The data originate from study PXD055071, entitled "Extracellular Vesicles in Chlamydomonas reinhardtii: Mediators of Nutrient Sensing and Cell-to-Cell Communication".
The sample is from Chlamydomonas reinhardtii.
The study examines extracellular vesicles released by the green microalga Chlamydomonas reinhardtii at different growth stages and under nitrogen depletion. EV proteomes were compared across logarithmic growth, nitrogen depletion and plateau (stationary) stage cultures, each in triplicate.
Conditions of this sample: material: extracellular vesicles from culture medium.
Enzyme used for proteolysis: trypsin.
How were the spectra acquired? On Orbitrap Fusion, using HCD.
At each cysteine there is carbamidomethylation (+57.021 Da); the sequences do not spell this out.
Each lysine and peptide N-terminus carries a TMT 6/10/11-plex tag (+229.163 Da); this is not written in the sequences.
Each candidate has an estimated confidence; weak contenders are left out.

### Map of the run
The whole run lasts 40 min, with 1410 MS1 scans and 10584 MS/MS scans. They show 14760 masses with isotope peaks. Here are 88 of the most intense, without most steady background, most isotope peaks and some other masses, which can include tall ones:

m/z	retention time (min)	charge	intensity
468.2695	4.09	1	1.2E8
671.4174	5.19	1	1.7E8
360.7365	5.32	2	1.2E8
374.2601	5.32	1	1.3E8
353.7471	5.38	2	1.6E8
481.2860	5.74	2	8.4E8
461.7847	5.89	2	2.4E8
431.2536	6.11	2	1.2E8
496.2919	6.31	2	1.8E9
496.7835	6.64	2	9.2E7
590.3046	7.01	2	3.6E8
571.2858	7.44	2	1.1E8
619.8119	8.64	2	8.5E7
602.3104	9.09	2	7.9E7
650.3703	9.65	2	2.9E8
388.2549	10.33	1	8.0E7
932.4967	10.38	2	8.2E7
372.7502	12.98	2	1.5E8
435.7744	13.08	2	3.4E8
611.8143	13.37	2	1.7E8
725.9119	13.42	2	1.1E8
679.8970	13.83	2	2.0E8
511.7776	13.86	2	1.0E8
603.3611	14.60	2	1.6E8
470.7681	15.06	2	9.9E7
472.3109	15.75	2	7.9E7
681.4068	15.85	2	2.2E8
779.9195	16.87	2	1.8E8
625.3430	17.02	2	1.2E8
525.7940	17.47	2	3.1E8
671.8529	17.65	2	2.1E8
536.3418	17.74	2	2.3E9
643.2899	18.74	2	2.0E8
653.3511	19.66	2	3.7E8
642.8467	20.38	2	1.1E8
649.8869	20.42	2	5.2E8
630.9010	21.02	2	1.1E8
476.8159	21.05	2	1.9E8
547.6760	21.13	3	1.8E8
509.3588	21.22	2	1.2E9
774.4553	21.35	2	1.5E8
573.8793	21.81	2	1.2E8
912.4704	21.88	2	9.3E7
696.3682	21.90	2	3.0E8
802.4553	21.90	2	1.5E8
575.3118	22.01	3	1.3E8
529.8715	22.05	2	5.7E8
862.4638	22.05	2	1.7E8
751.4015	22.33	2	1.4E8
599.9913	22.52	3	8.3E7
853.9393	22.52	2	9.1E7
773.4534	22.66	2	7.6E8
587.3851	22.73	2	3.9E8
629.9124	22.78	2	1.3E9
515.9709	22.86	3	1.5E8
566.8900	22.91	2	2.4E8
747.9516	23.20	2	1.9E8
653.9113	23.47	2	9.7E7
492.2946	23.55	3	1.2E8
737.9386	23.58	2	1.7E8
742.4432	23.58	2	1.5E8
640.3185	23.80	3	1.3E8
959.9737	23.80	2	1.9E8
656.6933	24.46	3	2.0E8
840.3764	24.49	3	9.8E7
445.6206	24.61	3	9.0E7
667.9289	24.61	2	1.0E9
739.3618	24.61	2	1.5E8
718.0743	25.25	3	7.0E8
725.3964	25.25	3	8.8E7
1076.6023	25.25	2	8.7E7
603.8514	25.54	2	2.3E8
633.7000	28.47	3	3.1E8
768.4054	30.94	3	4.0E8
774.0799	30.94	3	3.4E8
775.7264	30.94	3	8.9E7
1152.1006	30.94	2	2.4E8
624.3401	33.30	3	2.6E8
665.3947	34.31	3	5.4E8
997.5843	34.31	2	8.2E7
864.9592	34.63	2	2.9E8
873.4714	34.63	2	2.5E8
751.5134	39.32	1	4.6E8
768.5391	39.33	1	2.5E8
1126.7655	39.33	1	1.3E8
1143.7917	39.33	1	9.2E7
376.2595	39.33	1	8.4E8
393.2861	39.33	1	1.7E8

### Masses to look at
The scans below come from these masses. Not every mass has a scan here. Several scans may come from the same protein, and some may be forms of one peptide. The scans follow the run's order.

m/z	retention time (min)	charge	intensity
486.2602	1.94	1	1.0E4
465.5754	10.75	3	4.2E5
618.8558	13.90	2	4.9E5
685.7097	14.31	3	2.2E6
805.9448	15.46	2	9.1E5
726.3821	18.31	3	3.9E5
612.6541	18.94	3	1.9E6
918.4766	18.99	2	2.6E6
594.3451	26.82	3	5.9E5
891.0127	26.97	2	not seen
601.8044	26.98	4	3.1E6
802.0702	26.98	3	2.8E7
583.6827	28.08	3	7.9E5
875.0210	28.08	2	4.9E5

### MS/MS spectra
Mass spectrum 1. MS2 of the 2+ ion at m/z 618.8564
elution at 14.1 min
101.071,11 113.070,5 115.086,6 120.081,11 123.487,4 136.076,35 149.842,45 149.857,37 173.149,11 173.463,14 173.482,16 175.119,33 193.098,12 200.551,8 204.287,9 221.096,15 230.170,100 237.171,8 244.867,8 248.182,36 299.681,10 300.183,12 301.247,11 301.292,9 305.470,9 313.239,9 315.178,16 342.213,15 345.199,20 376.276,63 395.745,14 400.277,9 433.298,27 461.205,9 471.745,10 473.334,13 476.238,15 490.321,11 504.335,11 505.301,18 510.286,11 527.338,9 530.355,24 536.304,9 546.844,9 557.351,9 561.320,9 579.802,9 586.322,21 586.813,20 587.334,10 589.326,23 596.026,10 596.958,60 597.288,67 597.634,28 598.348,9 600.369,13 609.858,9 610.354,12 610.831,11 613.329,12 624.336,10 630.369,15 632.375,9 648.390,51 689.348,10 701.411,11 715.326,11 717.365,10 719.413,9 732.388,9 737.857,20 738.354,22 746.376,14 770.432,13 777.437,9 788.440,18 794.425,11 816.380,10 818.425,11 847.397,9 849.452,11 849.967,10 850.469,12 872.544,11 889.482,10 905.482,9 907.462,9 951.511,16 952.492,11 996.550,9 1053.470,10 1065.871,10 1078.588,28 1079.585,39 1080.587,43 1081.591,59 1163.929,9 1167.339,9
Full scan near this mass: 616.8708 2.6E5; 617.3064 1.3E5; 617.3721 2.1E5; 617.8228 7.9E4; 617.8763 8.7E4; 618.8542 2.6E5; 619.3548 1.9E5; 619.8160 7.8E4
Rank 1: DMIASGGK (high, 90%)
Source protein: adenylate kinase (CHLRE_01g029750v5, A0A2K3E6L7)
Fragment ions: 230.170 tag ion, 345.199 b(1), 376.276 y(1), 433.298 y(2), 476.238 b(2), 490.321 y(3), 589.326 b(3), 609.858 p-H2O++, 610.354 p-H2O++ M+1, 648.390 y(5)
Likely also present: ELQTSYQEGSAGK [z=3] - 504.335 y(3), 701.411 b(4), 777.437 y(6), 788.440 b(5)

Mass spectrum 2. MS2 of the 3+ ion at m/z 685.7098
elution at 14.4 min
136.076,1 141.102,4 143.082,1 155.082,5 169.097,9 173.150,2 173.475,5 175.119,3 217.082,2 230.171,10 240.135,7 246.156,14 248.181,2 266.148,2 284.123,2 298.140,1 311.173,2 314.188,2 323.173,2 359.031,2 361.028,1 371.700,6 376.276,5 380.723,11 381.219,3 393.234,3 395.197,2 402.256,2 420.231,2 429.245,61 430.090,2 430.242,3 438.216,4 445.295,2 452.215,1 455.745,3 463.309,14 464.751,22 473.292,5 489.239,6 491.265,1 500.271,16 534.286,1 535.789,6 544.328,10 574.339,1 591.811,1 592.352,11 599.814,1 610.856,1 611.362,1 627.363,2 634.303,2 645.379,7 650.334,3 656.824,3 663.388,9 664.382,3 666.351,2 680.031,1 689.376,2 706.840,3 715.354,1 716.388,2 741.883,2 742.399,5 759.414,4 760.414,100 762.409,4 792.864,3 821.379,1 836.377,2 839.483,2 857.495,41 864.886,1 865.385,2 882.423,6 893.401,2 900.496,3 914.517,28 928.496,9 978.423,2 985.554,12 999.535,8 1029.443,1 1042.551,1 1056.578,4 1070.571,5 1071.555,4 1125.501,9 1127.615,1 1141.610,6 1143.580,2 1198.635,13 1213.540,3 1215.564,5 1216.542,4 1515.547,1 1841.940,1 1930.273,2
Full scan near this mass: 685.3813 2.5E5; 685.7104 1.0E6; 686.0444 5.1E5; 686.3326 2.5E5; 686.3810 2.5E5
Rank 1: TAAATDPAAAAGPPAESK (very high, 99%)
Source protein: EF-hand domain-containing protein (CHLRE_01g040850v5, A0A2K3E7D7)
Fragment ions: 141.102 internal PA-CO, 143.082 internal AA, 155.082 internal GP, 169.097 internal PA, 217.082 internal TD, 230.171 tag ion, 240.135 internal PAA, 266.148 internal PPA, 284.123 internal DPA, 298.140 internal PAE, 311.173 internal PAAA, 323.173 internal AGPP, 376.276 y(1), 380.723 y(5)++, 395.197 internal PPAE, 402.256 b(2), 445.295 a(3), 463.309 y(2), 473.292 b(3), 544.328 b(4), 574.339 y(3)-H2O, 592.352 y(3), 627.363 b(5)-H2O, 645.379 b(5), 663.388 y(4), 680.031 p-NH3+++, 742.399 b(6)-H2O, 839.483 y(6)-H2O, 857.495 y(6), 900.496 a(8), 914.517 y(7), 928.496 b(8), 985.554 y(8), 999.535 b(9), 1070.571 b(10), 1141.610 b(11), 1198.635 b(12)

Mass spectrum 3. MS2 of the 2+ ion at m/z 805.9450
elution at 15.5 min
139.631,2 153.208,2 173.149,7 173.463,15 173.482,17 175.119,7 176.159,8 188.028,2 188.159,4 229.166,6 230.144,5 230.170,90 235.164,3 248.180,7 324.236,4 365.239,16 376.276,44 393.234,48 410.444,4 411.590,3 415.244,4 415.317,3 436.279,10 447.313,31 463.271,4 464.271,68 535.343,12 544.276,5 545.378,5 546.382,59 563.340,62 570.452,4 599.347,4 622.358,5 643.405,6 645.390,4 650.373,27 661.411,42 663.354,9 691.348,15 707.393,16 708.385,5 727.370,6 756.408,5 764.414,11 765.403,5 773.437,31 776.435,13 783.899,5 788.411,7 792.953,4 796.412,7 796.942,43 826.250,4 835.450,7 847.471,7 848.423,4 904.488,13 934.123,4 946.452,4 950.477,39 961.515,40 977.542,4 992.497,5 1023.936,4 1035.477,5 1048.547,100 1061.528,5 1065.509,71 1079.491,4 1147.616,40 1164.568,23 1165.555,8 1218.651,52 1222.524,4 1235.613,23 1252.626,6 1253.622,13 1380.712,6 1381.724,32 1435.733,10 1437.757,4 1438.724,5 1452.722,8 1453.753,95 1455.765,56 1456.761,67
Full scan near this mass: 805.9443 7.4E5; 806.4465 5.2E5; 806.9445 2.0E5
Rank 1: YAVSGGADDVAK (very high, 99%)
Source protein: C-CAP/cofactor C-like domain-containing protein (CHLRE_03g205750v5, A0A2K3DZ21)
Fragment ions: 230.170 tag ion, 365.239 a(1), 376.276 y(1), 393.234 b(1), 436.279 a(2), 447.313 y(2), 464.271 b(2), 535.343 a(3), 546.382 y(3), 563.340 b(3), 650.373 b(4), 661.411 y(4), 707.393 b(5), 764.414 b(6), 776.435 y(5), 796.942 p-H2O++, 835.450 b(7), 847.471 y(6), 904.488 y(7), 950.477 b(8), 961.515 y(8), 1048.547 y(9), 1065.509 b(9), 1147.616 y(10), 1164.568 b(10), 1218.651 y(11), 1235.613 b(11)

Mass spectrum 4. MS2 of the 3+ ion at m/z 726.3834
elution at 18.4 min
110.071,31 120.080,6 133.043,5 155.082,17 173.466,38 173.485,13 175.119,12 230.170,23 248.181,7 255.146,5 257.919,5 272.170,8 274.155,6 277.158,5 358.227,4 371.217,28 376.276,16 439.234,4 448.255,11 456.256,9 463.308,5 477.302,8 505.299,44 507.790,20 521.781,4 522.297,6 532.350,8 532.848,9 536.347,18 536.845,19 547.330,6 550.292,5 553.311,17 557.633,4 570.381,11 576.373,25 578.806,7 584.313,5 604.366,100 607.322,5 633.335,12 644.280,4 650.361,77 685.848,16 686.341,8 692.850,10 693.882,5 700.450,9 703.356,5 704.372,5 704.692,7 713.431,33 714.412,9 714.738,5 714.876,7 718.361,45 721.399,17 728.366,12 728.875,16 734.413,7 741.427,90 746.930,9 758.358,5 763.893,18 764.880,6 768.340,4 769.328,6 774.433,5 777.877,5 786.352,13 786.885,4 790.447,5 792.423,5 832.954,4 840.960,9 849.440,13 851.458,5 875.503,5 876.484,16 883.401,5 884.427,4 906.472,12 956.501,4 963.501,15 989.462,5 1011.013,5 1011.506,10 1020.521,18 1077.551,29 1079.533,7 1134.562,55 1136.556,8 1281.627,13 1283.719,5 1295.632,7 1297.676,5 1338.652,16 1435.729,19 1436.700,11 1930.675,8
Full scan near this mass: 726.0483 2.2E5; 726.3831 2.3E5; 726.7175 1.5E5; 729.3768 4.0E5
Rank 1: AGFVHPGFGGGGGGAAPPPSPR at M+1 (very high, 99%)
Source protein: Uncharacterized protein (CHLRE_15g641451v5, A0A2K3CWV5)
Fragment ions: 110.071 immonium H, 120.080 immonium F, 155.082 internal PG, 175.119 y(1), 230.170 tag ion, 255.146 y(2)-NH3, 272.170 y(2), 277.158 y(5)++, 358.227 b(2), 371.217 b(5)++, 439.234 y(4)-NH3, 448.255 b(7)++, 456.256 y(4), 477.302 a(3), 505.299 b(3), 521.781 b(8)++, 550.292 b(9)++, 553.311 y(5), 576.373 a(4), 578.806 b(10)++, 604.366 b(4), 607.322 b(11)++, 633.335 y(6)-NH3, 650.361 y(6), 692.850 b(14)++, 704.372 y(7)-NH3, 713.431 a(5), 718.361 y(17)++, 721.399 y(7), 728.366 b(15)++, 741.427 b(5), 763.893 b(16)++, 774.433 y(8)-H2O, 777.877 y(18)-H2O++, 786.885 y(18)++, 792.423 y(8), 906.472 y(10), 963.501 y(11), 1020.521 y(12), 1077.551 y(13), 1134.562 y(14), 1281.627 y(15), 1338.652 y(16), 1435.729 y(17)

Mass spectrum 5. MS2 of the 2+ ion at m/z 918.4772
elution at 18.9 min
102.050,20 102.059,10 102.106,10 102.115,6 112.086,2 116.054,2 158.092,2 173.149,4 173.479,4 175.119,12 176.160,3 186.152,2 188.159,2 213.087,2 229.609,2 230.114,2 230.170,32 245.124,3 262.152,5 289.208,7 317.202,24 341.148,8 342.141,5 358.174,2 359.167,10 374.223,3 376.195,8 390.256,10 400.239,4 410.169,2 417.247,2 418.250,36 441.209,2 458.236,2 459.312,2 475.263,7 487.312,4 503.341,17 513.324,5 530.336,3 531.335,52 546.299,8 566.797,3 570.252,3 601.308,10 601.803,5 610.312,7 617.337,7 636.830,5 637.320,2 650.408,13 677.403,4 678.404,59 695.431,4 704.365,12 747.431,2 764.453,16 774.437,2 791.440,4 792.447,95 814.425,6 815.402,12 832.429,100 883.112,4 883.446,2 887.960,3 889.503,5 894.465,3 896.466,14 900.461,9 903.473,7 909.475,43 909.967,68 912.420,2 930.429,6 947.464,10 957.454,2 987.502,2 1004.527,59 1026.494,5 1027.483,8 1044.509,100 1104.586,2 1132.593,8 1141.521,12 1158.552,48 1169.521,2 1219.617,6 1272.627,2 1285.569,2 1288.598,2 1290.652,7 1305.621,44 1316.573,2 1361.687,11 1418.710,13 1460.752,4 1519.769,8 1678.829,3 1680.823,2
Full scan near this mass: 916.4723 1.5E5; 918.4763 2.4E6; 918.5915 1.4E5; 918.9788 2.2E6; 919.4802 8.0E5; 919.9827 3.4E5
Rank 1: STLFNPDQSAAVNSR (very high, 99%)
Source protein: Peptidase M11 gametolysin domain-containing protein (CHLRE_14g625850v5, A0A2K3CYA7)
Fragment ions: 112.086 immonium R-NH3, 158.092 y(1)-NH3, 175.119 y(1), 213.087 internal PD, 230.114 internal SAA, 230.170 tag ion, 245.124 y(2)-NH3, 262.152 y(2), 289.208 a(1), 317.202 b(1), 341.148 internal PDQ, 358.174 internal QSAA, 359.167 y(3)-NH3, 376.195 y(3), 390.256 a(2), 400.239 b(2)-H2O, 418.250 b(2), 458.236 y(4)-NH3, 475.263 y(4), 503.341 a(3), 513.324 b(3)-H2O, 531.335 b(3), 546.299 y(5), 570.252 internal PDQSAA, 617.337 y(6), 650.408 a(4), 678.404 b(4), 704.365 y(7), 764.453 a(5), 774.437 b(5)-H2O, 792.447 b(5), 814.425 y(8)-H2O, 815.402 y(8)-NH3, 832.429 y(8), 889.503 b(6), 909.475 p-H2O++, 909.967 p-NH3++, 930.429 y(9)-NH3, 947.464 y(9), 987.502 b(7)-NH3, 1004.527 b(7), 1026.494 y(10)-H2O, 1027.483 y(10)-NH3, 1044.509 y(10), 1104.586 a(8), 1132.593 b(8), 1141.521 y(11)-NH3, 1158.552 y(11), 1219.617 b(9), 1288.598 y(12)-NH3, 1290.652 b(10), 1305.621 y(12), 1361.687 b(11), 1418.710 y(13), 1460.752 b(12)

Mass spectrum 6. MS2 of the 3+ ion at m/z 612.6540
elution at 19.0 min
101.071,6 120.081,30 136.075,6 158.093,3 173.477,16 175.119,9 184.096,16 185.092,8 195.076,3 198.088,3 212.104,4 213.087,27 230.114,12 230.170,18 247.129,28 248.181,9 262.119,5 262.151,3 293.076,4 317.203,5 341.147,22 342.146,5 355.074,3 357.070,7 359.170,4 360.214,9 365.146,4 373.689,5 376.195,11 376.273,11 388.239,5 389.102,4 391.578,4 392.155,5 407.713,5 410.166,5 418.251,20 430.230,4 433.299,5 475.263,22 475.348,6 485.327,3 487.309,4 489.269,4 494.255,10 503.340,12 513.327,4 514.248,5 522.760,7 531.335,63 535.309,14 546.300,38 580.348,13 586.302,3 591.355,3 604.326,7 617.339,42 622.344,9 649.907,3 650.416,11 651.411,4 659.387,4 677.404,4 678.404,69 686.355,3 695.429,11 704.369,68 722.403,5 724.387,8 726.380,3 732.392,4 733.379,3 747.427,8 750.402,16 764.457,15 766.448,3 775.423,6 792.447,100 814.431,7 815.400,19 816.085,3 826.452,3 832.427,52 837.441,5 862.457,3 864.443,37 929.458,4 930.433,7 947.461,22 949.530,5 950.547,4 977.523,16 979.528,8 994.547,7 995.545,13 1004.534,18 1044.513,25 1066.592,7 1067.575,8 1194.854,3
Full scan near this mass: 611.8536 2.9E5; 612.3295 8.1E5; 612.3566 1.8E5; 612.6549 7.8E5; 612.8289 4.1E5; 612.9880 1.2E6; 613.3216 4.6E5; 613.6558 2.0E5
Same neutral mass as scan 5, in a different charge state and at about the same time. The peaks in common include that scan's y(3), y(4), y(5), y(6), y(7), y(8), y(9) and y(10).
Rank 1: STLFNPDQSAAVNSR (very high, 99%)
Source protein: Peptidase M11 gametolysin domain-containing protein (CHLRE_14g625850v5, A0A2K3CYA7)
Fragment ions: 101.071 immonium Q, 120.081 immonium F, 158.093 y(1)-NH3, 175.119 y(1), 185.092 internal PD-CO, 212.104 internal NP, 213.087 internal PD, 230.114 internal SAA, 230.170 tag ion, 262.119 internal FN, 262.151 y(2), 317.203 b(1), 341.147 internal PDQ, 359.170 y(3)-NH3, 376.195 y(3), 407.713 y(8)-H2O++, 418.251 b(2), 475.263 y(4), 503.340 a(3), 513.327 b(3)-H2O, 514.248 y(10)-NH3++, 522.760 y(10)++, 531.335 b(3), 546.300 y(5), 617.339 y(6), 678.404 b(4), 686.355 y(7)-H2O, 704.369 y(7), 764.457 a(5), 775.423 b(5)-NH3, 792.447 b(5), 815.400 y(8)-NH3, 832.427 y(8), 930.433 y(9)-NH3, 947.461 y(9), 1004.534 b(7), 1044.513 y(10)

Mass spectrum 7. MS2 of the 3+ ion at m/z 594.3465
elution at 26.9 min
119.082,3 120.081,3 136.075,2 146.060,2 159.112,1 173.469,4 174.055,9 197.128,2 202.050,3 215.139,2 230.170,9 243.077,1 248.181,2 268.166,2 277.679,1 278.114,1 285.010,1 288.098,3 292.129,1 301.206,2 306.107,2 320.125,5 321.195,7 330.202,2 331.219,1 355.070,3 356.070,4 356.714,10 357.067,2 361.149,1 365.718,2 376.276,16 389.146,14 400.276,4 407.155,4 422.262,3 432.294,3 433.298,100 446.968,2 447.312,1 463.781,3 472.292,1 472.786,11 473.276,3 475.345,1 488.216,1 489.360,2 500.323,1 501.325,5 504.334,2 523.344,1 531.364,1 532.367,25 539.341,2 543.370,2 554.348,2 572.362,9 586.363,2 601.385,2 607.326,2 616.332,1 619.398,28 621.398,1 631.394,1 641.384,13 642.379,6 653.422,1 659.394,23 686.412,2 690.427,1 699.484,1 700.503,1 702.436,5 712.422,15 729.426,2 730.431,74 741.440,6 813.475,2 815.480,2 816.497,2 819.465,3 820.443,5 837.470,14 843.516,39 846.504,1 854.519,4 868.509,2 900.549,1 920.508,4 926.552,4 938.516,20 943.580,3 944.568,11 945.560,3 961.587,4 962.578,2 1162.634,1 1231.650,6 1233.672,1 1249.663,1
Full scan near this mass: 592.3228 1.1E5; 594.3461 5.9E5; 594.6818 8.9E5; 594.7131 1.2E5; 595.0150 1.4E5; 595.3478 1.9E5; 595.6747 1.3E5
Rank 1: AVTASAITW(+31.99)SVGK (high, 90%)
Source protein: Uncharacterized protein (CHLRE_12g488450v5, A8ILD5)
Fragment ions: 197.128 internal IT-H2O, 215.139 internal IT, 230.170 tag ion, 278.114 internal W(+31.99)S-CO, 288.098 internal W(+31.99)S-H2O, 292.129 internal TW(+31.99)-CO, 301.206 b(1), 306.107 internal W(+31.99)S, 320.125 internal TW(+31.99), 376.276 y(1), 389.146 internal TW(+31.99)S-H2O, 400.276 b(2), 407.155 internal TW(+31.99)S, 433.298 y(2), 501.325 b(3), 532.367 y(3), 554.348 b(4)-H2O, 572.362 b(4), 601.385 y(4)-H2O, 619.398 y(4), 631.394 a(5), 641.384 b(5)-H2O, 659.394 b(5), 702.436 a(6), 712.422 b(6)-H2O, 730.431 b(6), 819.465 y(5)-H2O, 820.443 y(5)-NH3, 837.470 y(5), 843.516 b(7), 920.508 y(6)-H2O, 926.552 b(8)-H2O, 938.516 y(6), 944.568 b(8), 1162.634 b(9), 1231.650 b(10)-H2O, 1249.663 b(10)

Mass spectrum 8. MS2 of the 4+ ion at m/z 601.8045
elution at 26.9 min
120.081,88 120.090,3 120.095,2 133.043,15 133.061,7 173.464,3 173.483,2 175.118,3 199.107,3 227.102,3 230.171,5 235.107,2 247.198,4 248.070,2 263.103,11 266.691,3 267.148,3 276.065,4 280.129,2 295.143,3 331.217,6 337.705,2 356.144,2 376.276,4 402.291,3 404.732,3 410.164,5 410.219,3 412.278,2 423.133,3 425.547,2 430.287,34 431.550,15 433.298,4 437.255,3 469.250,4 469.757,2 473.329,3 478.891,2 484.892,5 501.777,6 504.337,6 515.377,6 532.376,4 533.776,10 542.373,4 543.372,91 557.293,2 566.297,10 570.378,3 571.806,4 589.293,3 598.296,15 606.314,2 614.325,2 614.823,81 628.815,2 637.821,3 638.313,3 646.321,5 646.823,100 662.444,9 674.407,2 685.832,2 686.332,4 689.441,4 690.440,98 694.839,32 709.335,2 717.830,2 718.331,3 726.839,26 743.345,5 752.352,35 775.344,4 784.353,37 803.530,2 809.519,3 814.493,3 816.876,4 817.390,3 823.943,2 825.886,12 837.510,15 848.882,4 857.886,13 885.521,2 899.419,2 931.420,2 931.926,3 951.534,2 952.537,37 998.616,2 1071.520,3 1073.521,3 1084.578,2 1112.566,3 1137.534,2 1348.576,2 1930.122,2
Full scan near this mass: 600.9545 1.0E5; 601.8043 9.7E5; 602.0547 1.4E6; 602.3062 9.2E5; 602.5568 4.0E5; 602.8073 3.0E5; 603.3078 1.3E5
Rank 1: TVLFFDCPEEEM(+15.99)EKR (very high, 99%)
Source protein: adenylate kinase (CHLRE_01g029750v5, A0A2K3E6L7)
Fragment ions: 120.081 immonium F, 133.043 immonium C(cam), 175.118 y(1), 199.107 internal PE-CO, 227.102 internal PE, 230.171 tag ion, 235.107 internal FD-CO, 248.070 internal DC-CO, 263.103 internal FD, 266.691 y(2)++, 267.148 internal FF-CO, 276.065 internal DC, 295.143 internal FF, 331.217 b(1), 356.144 internal PEE, 402.291 a(2), 404.732 y(4)++, 412.278 b(2)-H2O, 423.133 internal FDC, 430.287 b(2), 431.550 y(8)+++, 437.255 y(5)-CH4SO++, 469.250 y(5)++, 484.892 y(9)+++, 501.777 y(6)-CH4SO++, 515.377 a(3), 532.376 y(2), 533.776 y(6)++, 543.372 b(3), 566.297 y(7)-CH4SO++, 589.293 y(7)-H2O++, 598.296 y(7)++, 614.823 y(8)-CH4SO++, 637.821 y(8)-H2O++, 638.313 y(8)-NH3++, 646.823 y(8)++, 662.444 a(4), 690.440 b(4), 694.839 y(9)-CH4SO++, 717.830 y(9)-H2O++, 718.331 y(9)-NH3++, 726.839 y(9)++, 752.352 y(10)-CH4SO++, 775.344 y(10)-H2O++, 784.353 y(10)++, 809.519 a(5), 825.886 y(11)-CH4SO++, 837.510 b(5), 848.882 y(11)-H2O++, 857.886 y(11)++, 899.419 y(12)-CH4SO++, 931.420 y(12)++, 931.926 y(12)++ M+1, 952.537 b(6), 1084.578 a(7), 1112.566 b(7)

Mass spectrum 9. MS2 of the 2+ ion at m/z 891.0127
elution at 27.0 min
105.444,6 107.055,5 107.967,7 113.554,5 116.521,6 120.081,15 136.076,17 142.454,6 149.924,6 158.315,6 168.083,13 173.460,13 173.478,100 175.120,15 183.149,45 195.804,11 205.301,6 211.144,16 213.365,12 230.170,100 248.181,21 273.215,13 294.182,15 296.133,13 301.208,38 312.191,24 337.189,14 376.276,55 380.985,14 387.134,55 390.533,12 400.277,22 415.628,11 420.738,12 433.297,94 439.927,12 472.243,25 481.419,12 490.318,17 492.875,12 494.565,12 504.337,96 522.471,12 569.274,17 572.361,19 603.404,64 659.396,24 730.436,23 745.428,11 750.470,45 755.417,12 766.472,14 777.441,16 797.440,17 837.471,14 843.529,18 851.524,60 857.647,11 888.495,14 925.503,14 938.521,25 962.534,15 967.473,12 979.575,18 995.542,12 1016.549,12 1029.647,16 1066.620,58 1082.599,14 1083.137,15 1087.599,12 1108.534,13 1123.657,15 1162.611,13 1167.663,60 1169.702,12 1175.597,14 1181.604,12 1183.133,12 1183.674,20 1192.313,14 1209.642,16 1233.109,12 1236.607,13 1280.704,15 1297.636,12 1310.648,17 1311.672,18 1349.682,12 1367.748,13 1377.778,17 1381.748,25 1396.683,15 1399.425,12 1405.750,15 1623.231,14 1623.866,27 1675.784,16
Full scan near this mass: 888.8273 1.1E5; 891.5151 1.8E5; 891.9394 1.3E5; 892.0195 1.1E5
The same neutral mass as scan 7, in a different charge state and at about the same time. The peaks in common include scan 7's b(5), b(6), b(7), b(9), y(1), y(2), y(5) and y(6).
Rank 1: AVTASAITW(+31.99)SVGK (high, 85%) or something else (very low, 15%)
Source protein: Uncharacterized protein (CHLRE_12g488450v5, A8ILD5)
Fragment ions: 230.170 tag ion, 273.215 a(1), 301.208 b(1), 376.276 y(1), 400.277 b(2), 433.297 y(2), 572.361 b(4), 659.396 b(5), 730.436 b(6), 837.471 y(5), 843.529 b(7), 938.521 y(6), 1162.611 b(9), 1280.704 y(10), 1381.748 y(11), 1405.750 b(12)

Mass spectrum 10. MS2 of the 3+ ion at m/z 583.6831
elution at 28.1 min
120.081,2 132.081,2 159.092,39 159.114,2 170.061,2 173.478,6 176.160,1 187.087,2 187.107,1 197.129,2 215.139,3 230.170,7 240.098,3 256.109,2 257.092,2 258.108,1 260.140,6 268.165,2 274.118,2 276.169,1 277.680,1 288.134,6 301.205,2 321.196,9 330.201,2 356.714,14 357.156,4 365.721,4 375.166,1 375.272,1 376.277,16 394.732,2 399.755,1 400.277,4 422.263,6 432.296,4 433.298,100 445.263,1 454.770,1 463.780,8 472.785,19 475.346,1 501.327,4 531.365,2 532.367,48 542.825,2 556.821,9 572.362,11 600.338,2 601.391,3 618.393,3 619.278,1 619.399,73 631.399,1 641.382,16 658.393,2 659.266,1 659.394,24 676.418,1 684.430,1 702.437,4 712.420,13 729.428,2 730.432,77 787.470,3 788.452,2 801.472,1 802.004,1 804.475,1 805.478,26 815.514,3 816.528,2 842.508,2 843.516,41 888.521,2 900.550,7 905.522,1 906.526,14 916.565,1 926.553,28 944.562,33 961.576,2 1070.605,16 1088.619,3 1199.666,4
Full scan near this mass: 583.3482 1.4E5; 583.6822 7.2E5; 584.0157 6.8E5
Against scan 9, this peptide measures about 31.98 Da lighter. Shared peaks include that scan's b(1), b(2), b(4), b(5), b(6), b(7), y(1) and y(2). Moved by the same mass: scan 9's y(5) to 805.478, y(6) to 906.526.
Rank 1: AVTASAITWSVGK (very high, 99%)
Source protein: Uncharacterized protein (CHLRE_12g488450v5, A8ILD5)
Fragment ions: 159.092 immonium W, 159.114 internal SV-CO, 187.107 internal SV, 197.129 internal IT-H2O, 215.139 internal IT, 230.170 tag ion, 256.109 internal WS-H2O, 260.140 internal TW-CO, 274.118 internal WS, 288.134 internal TW, 301.205 b(1), 357.156 internal TWS-H2O, 375.166 internal TWS, 376.277 y(1), 394.732 y(5)-NH3++, 400.277 b(2), 433.298 y(2), 501.327 b(3), 532.367 y(3), 572.362 b(4), 601.391 y(4)-H2O, 619.399 y(4), 631.399 a(5), 641.382 b(5)-H2O, 659.394 b(5), 702.437 a(6), 712.420 b(6)-H2O, 730.432 b(6), 787.470 y(5)-H2O, 788.452 y(5)-NH3, 805.478 y(5), 843.516 b(7), 888.521 y(6)-H2O, 906.526 y(6), 916.565 a(8), 926.553 b(8)-H2O, 944.562 b(8), 1199.666 b(10)-H2O

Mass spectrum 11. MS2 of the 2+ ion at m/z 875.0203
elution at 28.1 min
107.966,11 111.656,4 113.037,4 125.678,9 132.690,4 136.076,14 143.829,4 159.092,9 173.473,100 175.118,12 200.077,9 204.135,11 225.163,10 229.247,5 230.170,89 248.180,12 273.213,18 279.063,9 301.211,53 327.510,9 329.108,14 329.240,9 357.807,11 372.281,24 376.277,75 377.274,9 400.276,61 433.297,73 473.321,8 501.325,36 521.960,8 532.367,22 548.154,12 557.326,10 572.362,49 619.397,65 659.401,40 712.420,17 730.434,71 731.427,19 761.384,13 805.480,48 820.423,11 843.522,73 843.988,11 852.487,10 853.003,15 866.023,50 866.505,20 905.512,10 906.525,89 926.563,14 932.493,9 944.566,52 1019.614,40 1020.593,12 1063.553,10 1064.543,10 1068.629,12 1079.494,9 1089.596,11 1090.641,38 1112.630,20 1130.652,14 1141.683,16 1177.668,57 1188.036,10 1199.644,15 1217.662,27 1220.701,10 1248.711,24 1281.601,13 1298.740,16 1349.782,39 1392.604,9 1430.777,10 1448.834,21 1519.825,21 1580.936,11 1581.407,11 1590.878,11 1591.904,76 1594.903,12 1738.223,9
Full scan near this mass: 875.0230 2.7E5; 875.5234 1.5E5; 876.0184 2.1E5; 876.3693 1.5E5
Same neutral mass as scan 10, in a different charge state and at about the same time. Recurring here: scan 10's b(7), b(8), y(1), y(2), y(3), y(4), y(5) and y(6).
Rank 1: AVTASAITWSVGK (very high, 99%)
Source protein: Uncharacterized protein (CHLRE_12g488450v5, A8ILD5)
Fragment ions: 159.092 immonium W, 230.170 tag ion, 273.213 a(1), 301.211 b(1), 372.281 a(2), 376.277 y(1), 400.276 b(2), 433.297 y(2), 473.321 a(3), 501.325 b(3), 532.367 y(3), 572.362 b(4), 619.397 y(4), 659.401 b(5), 712.420 b(6)-H2O, 730.434 b(6), 805.480 y(5), 843.522 b(7), 866.023 p-H2O++, 866.505 p-NH3++, 906.525 y(6), 926.563 b(8)-H2O, 944.566 b(8), 1019.614 y(7), 1090.641 y(8), 1112.630 b(9)-H2O, 1130.652 b(9), 1177.668 y(9), 1199.644 b(10)-H2O, 1217.662 b(10), 1248.711 y(10), 1298.740 b(11)-H2O, 1349.782 y(11), 1448.834 y(12)

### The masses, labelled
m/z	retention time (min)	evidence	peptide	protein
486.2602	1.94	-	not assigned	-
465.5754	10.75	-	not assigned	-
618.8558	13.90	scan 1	DMIASGGK	adenylate kinase (A0A2K3E6L7)
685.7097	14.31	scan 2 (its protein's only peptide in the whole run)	TAAATDPAAAAGPPAESK	EF-hand domain-containing protein (A0A2K3E7D7) (rests on one peptide)
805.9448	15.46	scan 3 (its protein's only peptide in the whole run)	YAVSGGADDVAK	C-CAP/cofactor C-like domain-containing protein (A0A2K3DZ21) (rests on one peptide)
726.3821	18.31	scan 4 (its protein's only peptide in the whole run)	AGFVHPGFGGGGGGAAPPPSPR at M+1	Uncharacterized protein (A0A2K3CWV5) (rests on one peptide)
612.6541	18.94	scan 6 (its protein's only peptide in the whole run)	STLFNPDQSAAVNSR	Peptidase M11 gametolysin domain-containing protein (A0A2K3CYA7) (rests on one peptide)
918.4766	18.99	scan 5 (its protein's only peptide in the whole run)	STLFNPDQSAAVNSR	Peptidase M11 gametolysin domain-containing protein (A0A2K3CYA7) (rests on one peptide)
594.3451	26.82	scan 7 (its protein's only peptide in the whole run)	AVTASAITW(+31.99)SVGK	Uncharacterized protein (A8ILD5) (rests on one peptide)
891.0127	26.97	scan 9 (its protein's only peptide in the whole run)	AVTASAITW(+31.99)SVGK	Uncharacterized protein (A8ILD5) (rests on one peptide)
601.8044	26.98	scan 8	TVLFFDCPEEEM(+15.99)EKR	adenylate kinase (A0A2K3E6L7)
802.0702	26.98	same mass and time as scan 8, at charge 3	TVLFFDCPEEEM(+15.99)EKR	adenylate kinase (A0A2K3E6L7)
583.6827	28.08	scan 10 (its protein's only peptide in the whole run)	AVTASAITWSVGK	Uncharacterized protein (A8ILD5) (rests on one peptide)
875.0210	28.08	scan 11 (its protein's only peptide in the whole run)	AVTASAITWSVGK	Uncharacterized protein (A8ILD5) (rests on one peptide)

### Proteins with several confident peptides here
- Scans 1 and 8: 2 peptides of adenylate kinase (CHLRE_01g029750v5, A0A2K3E6L7). These scans cover residues 132-139 and 165-179 of its 1747 residues.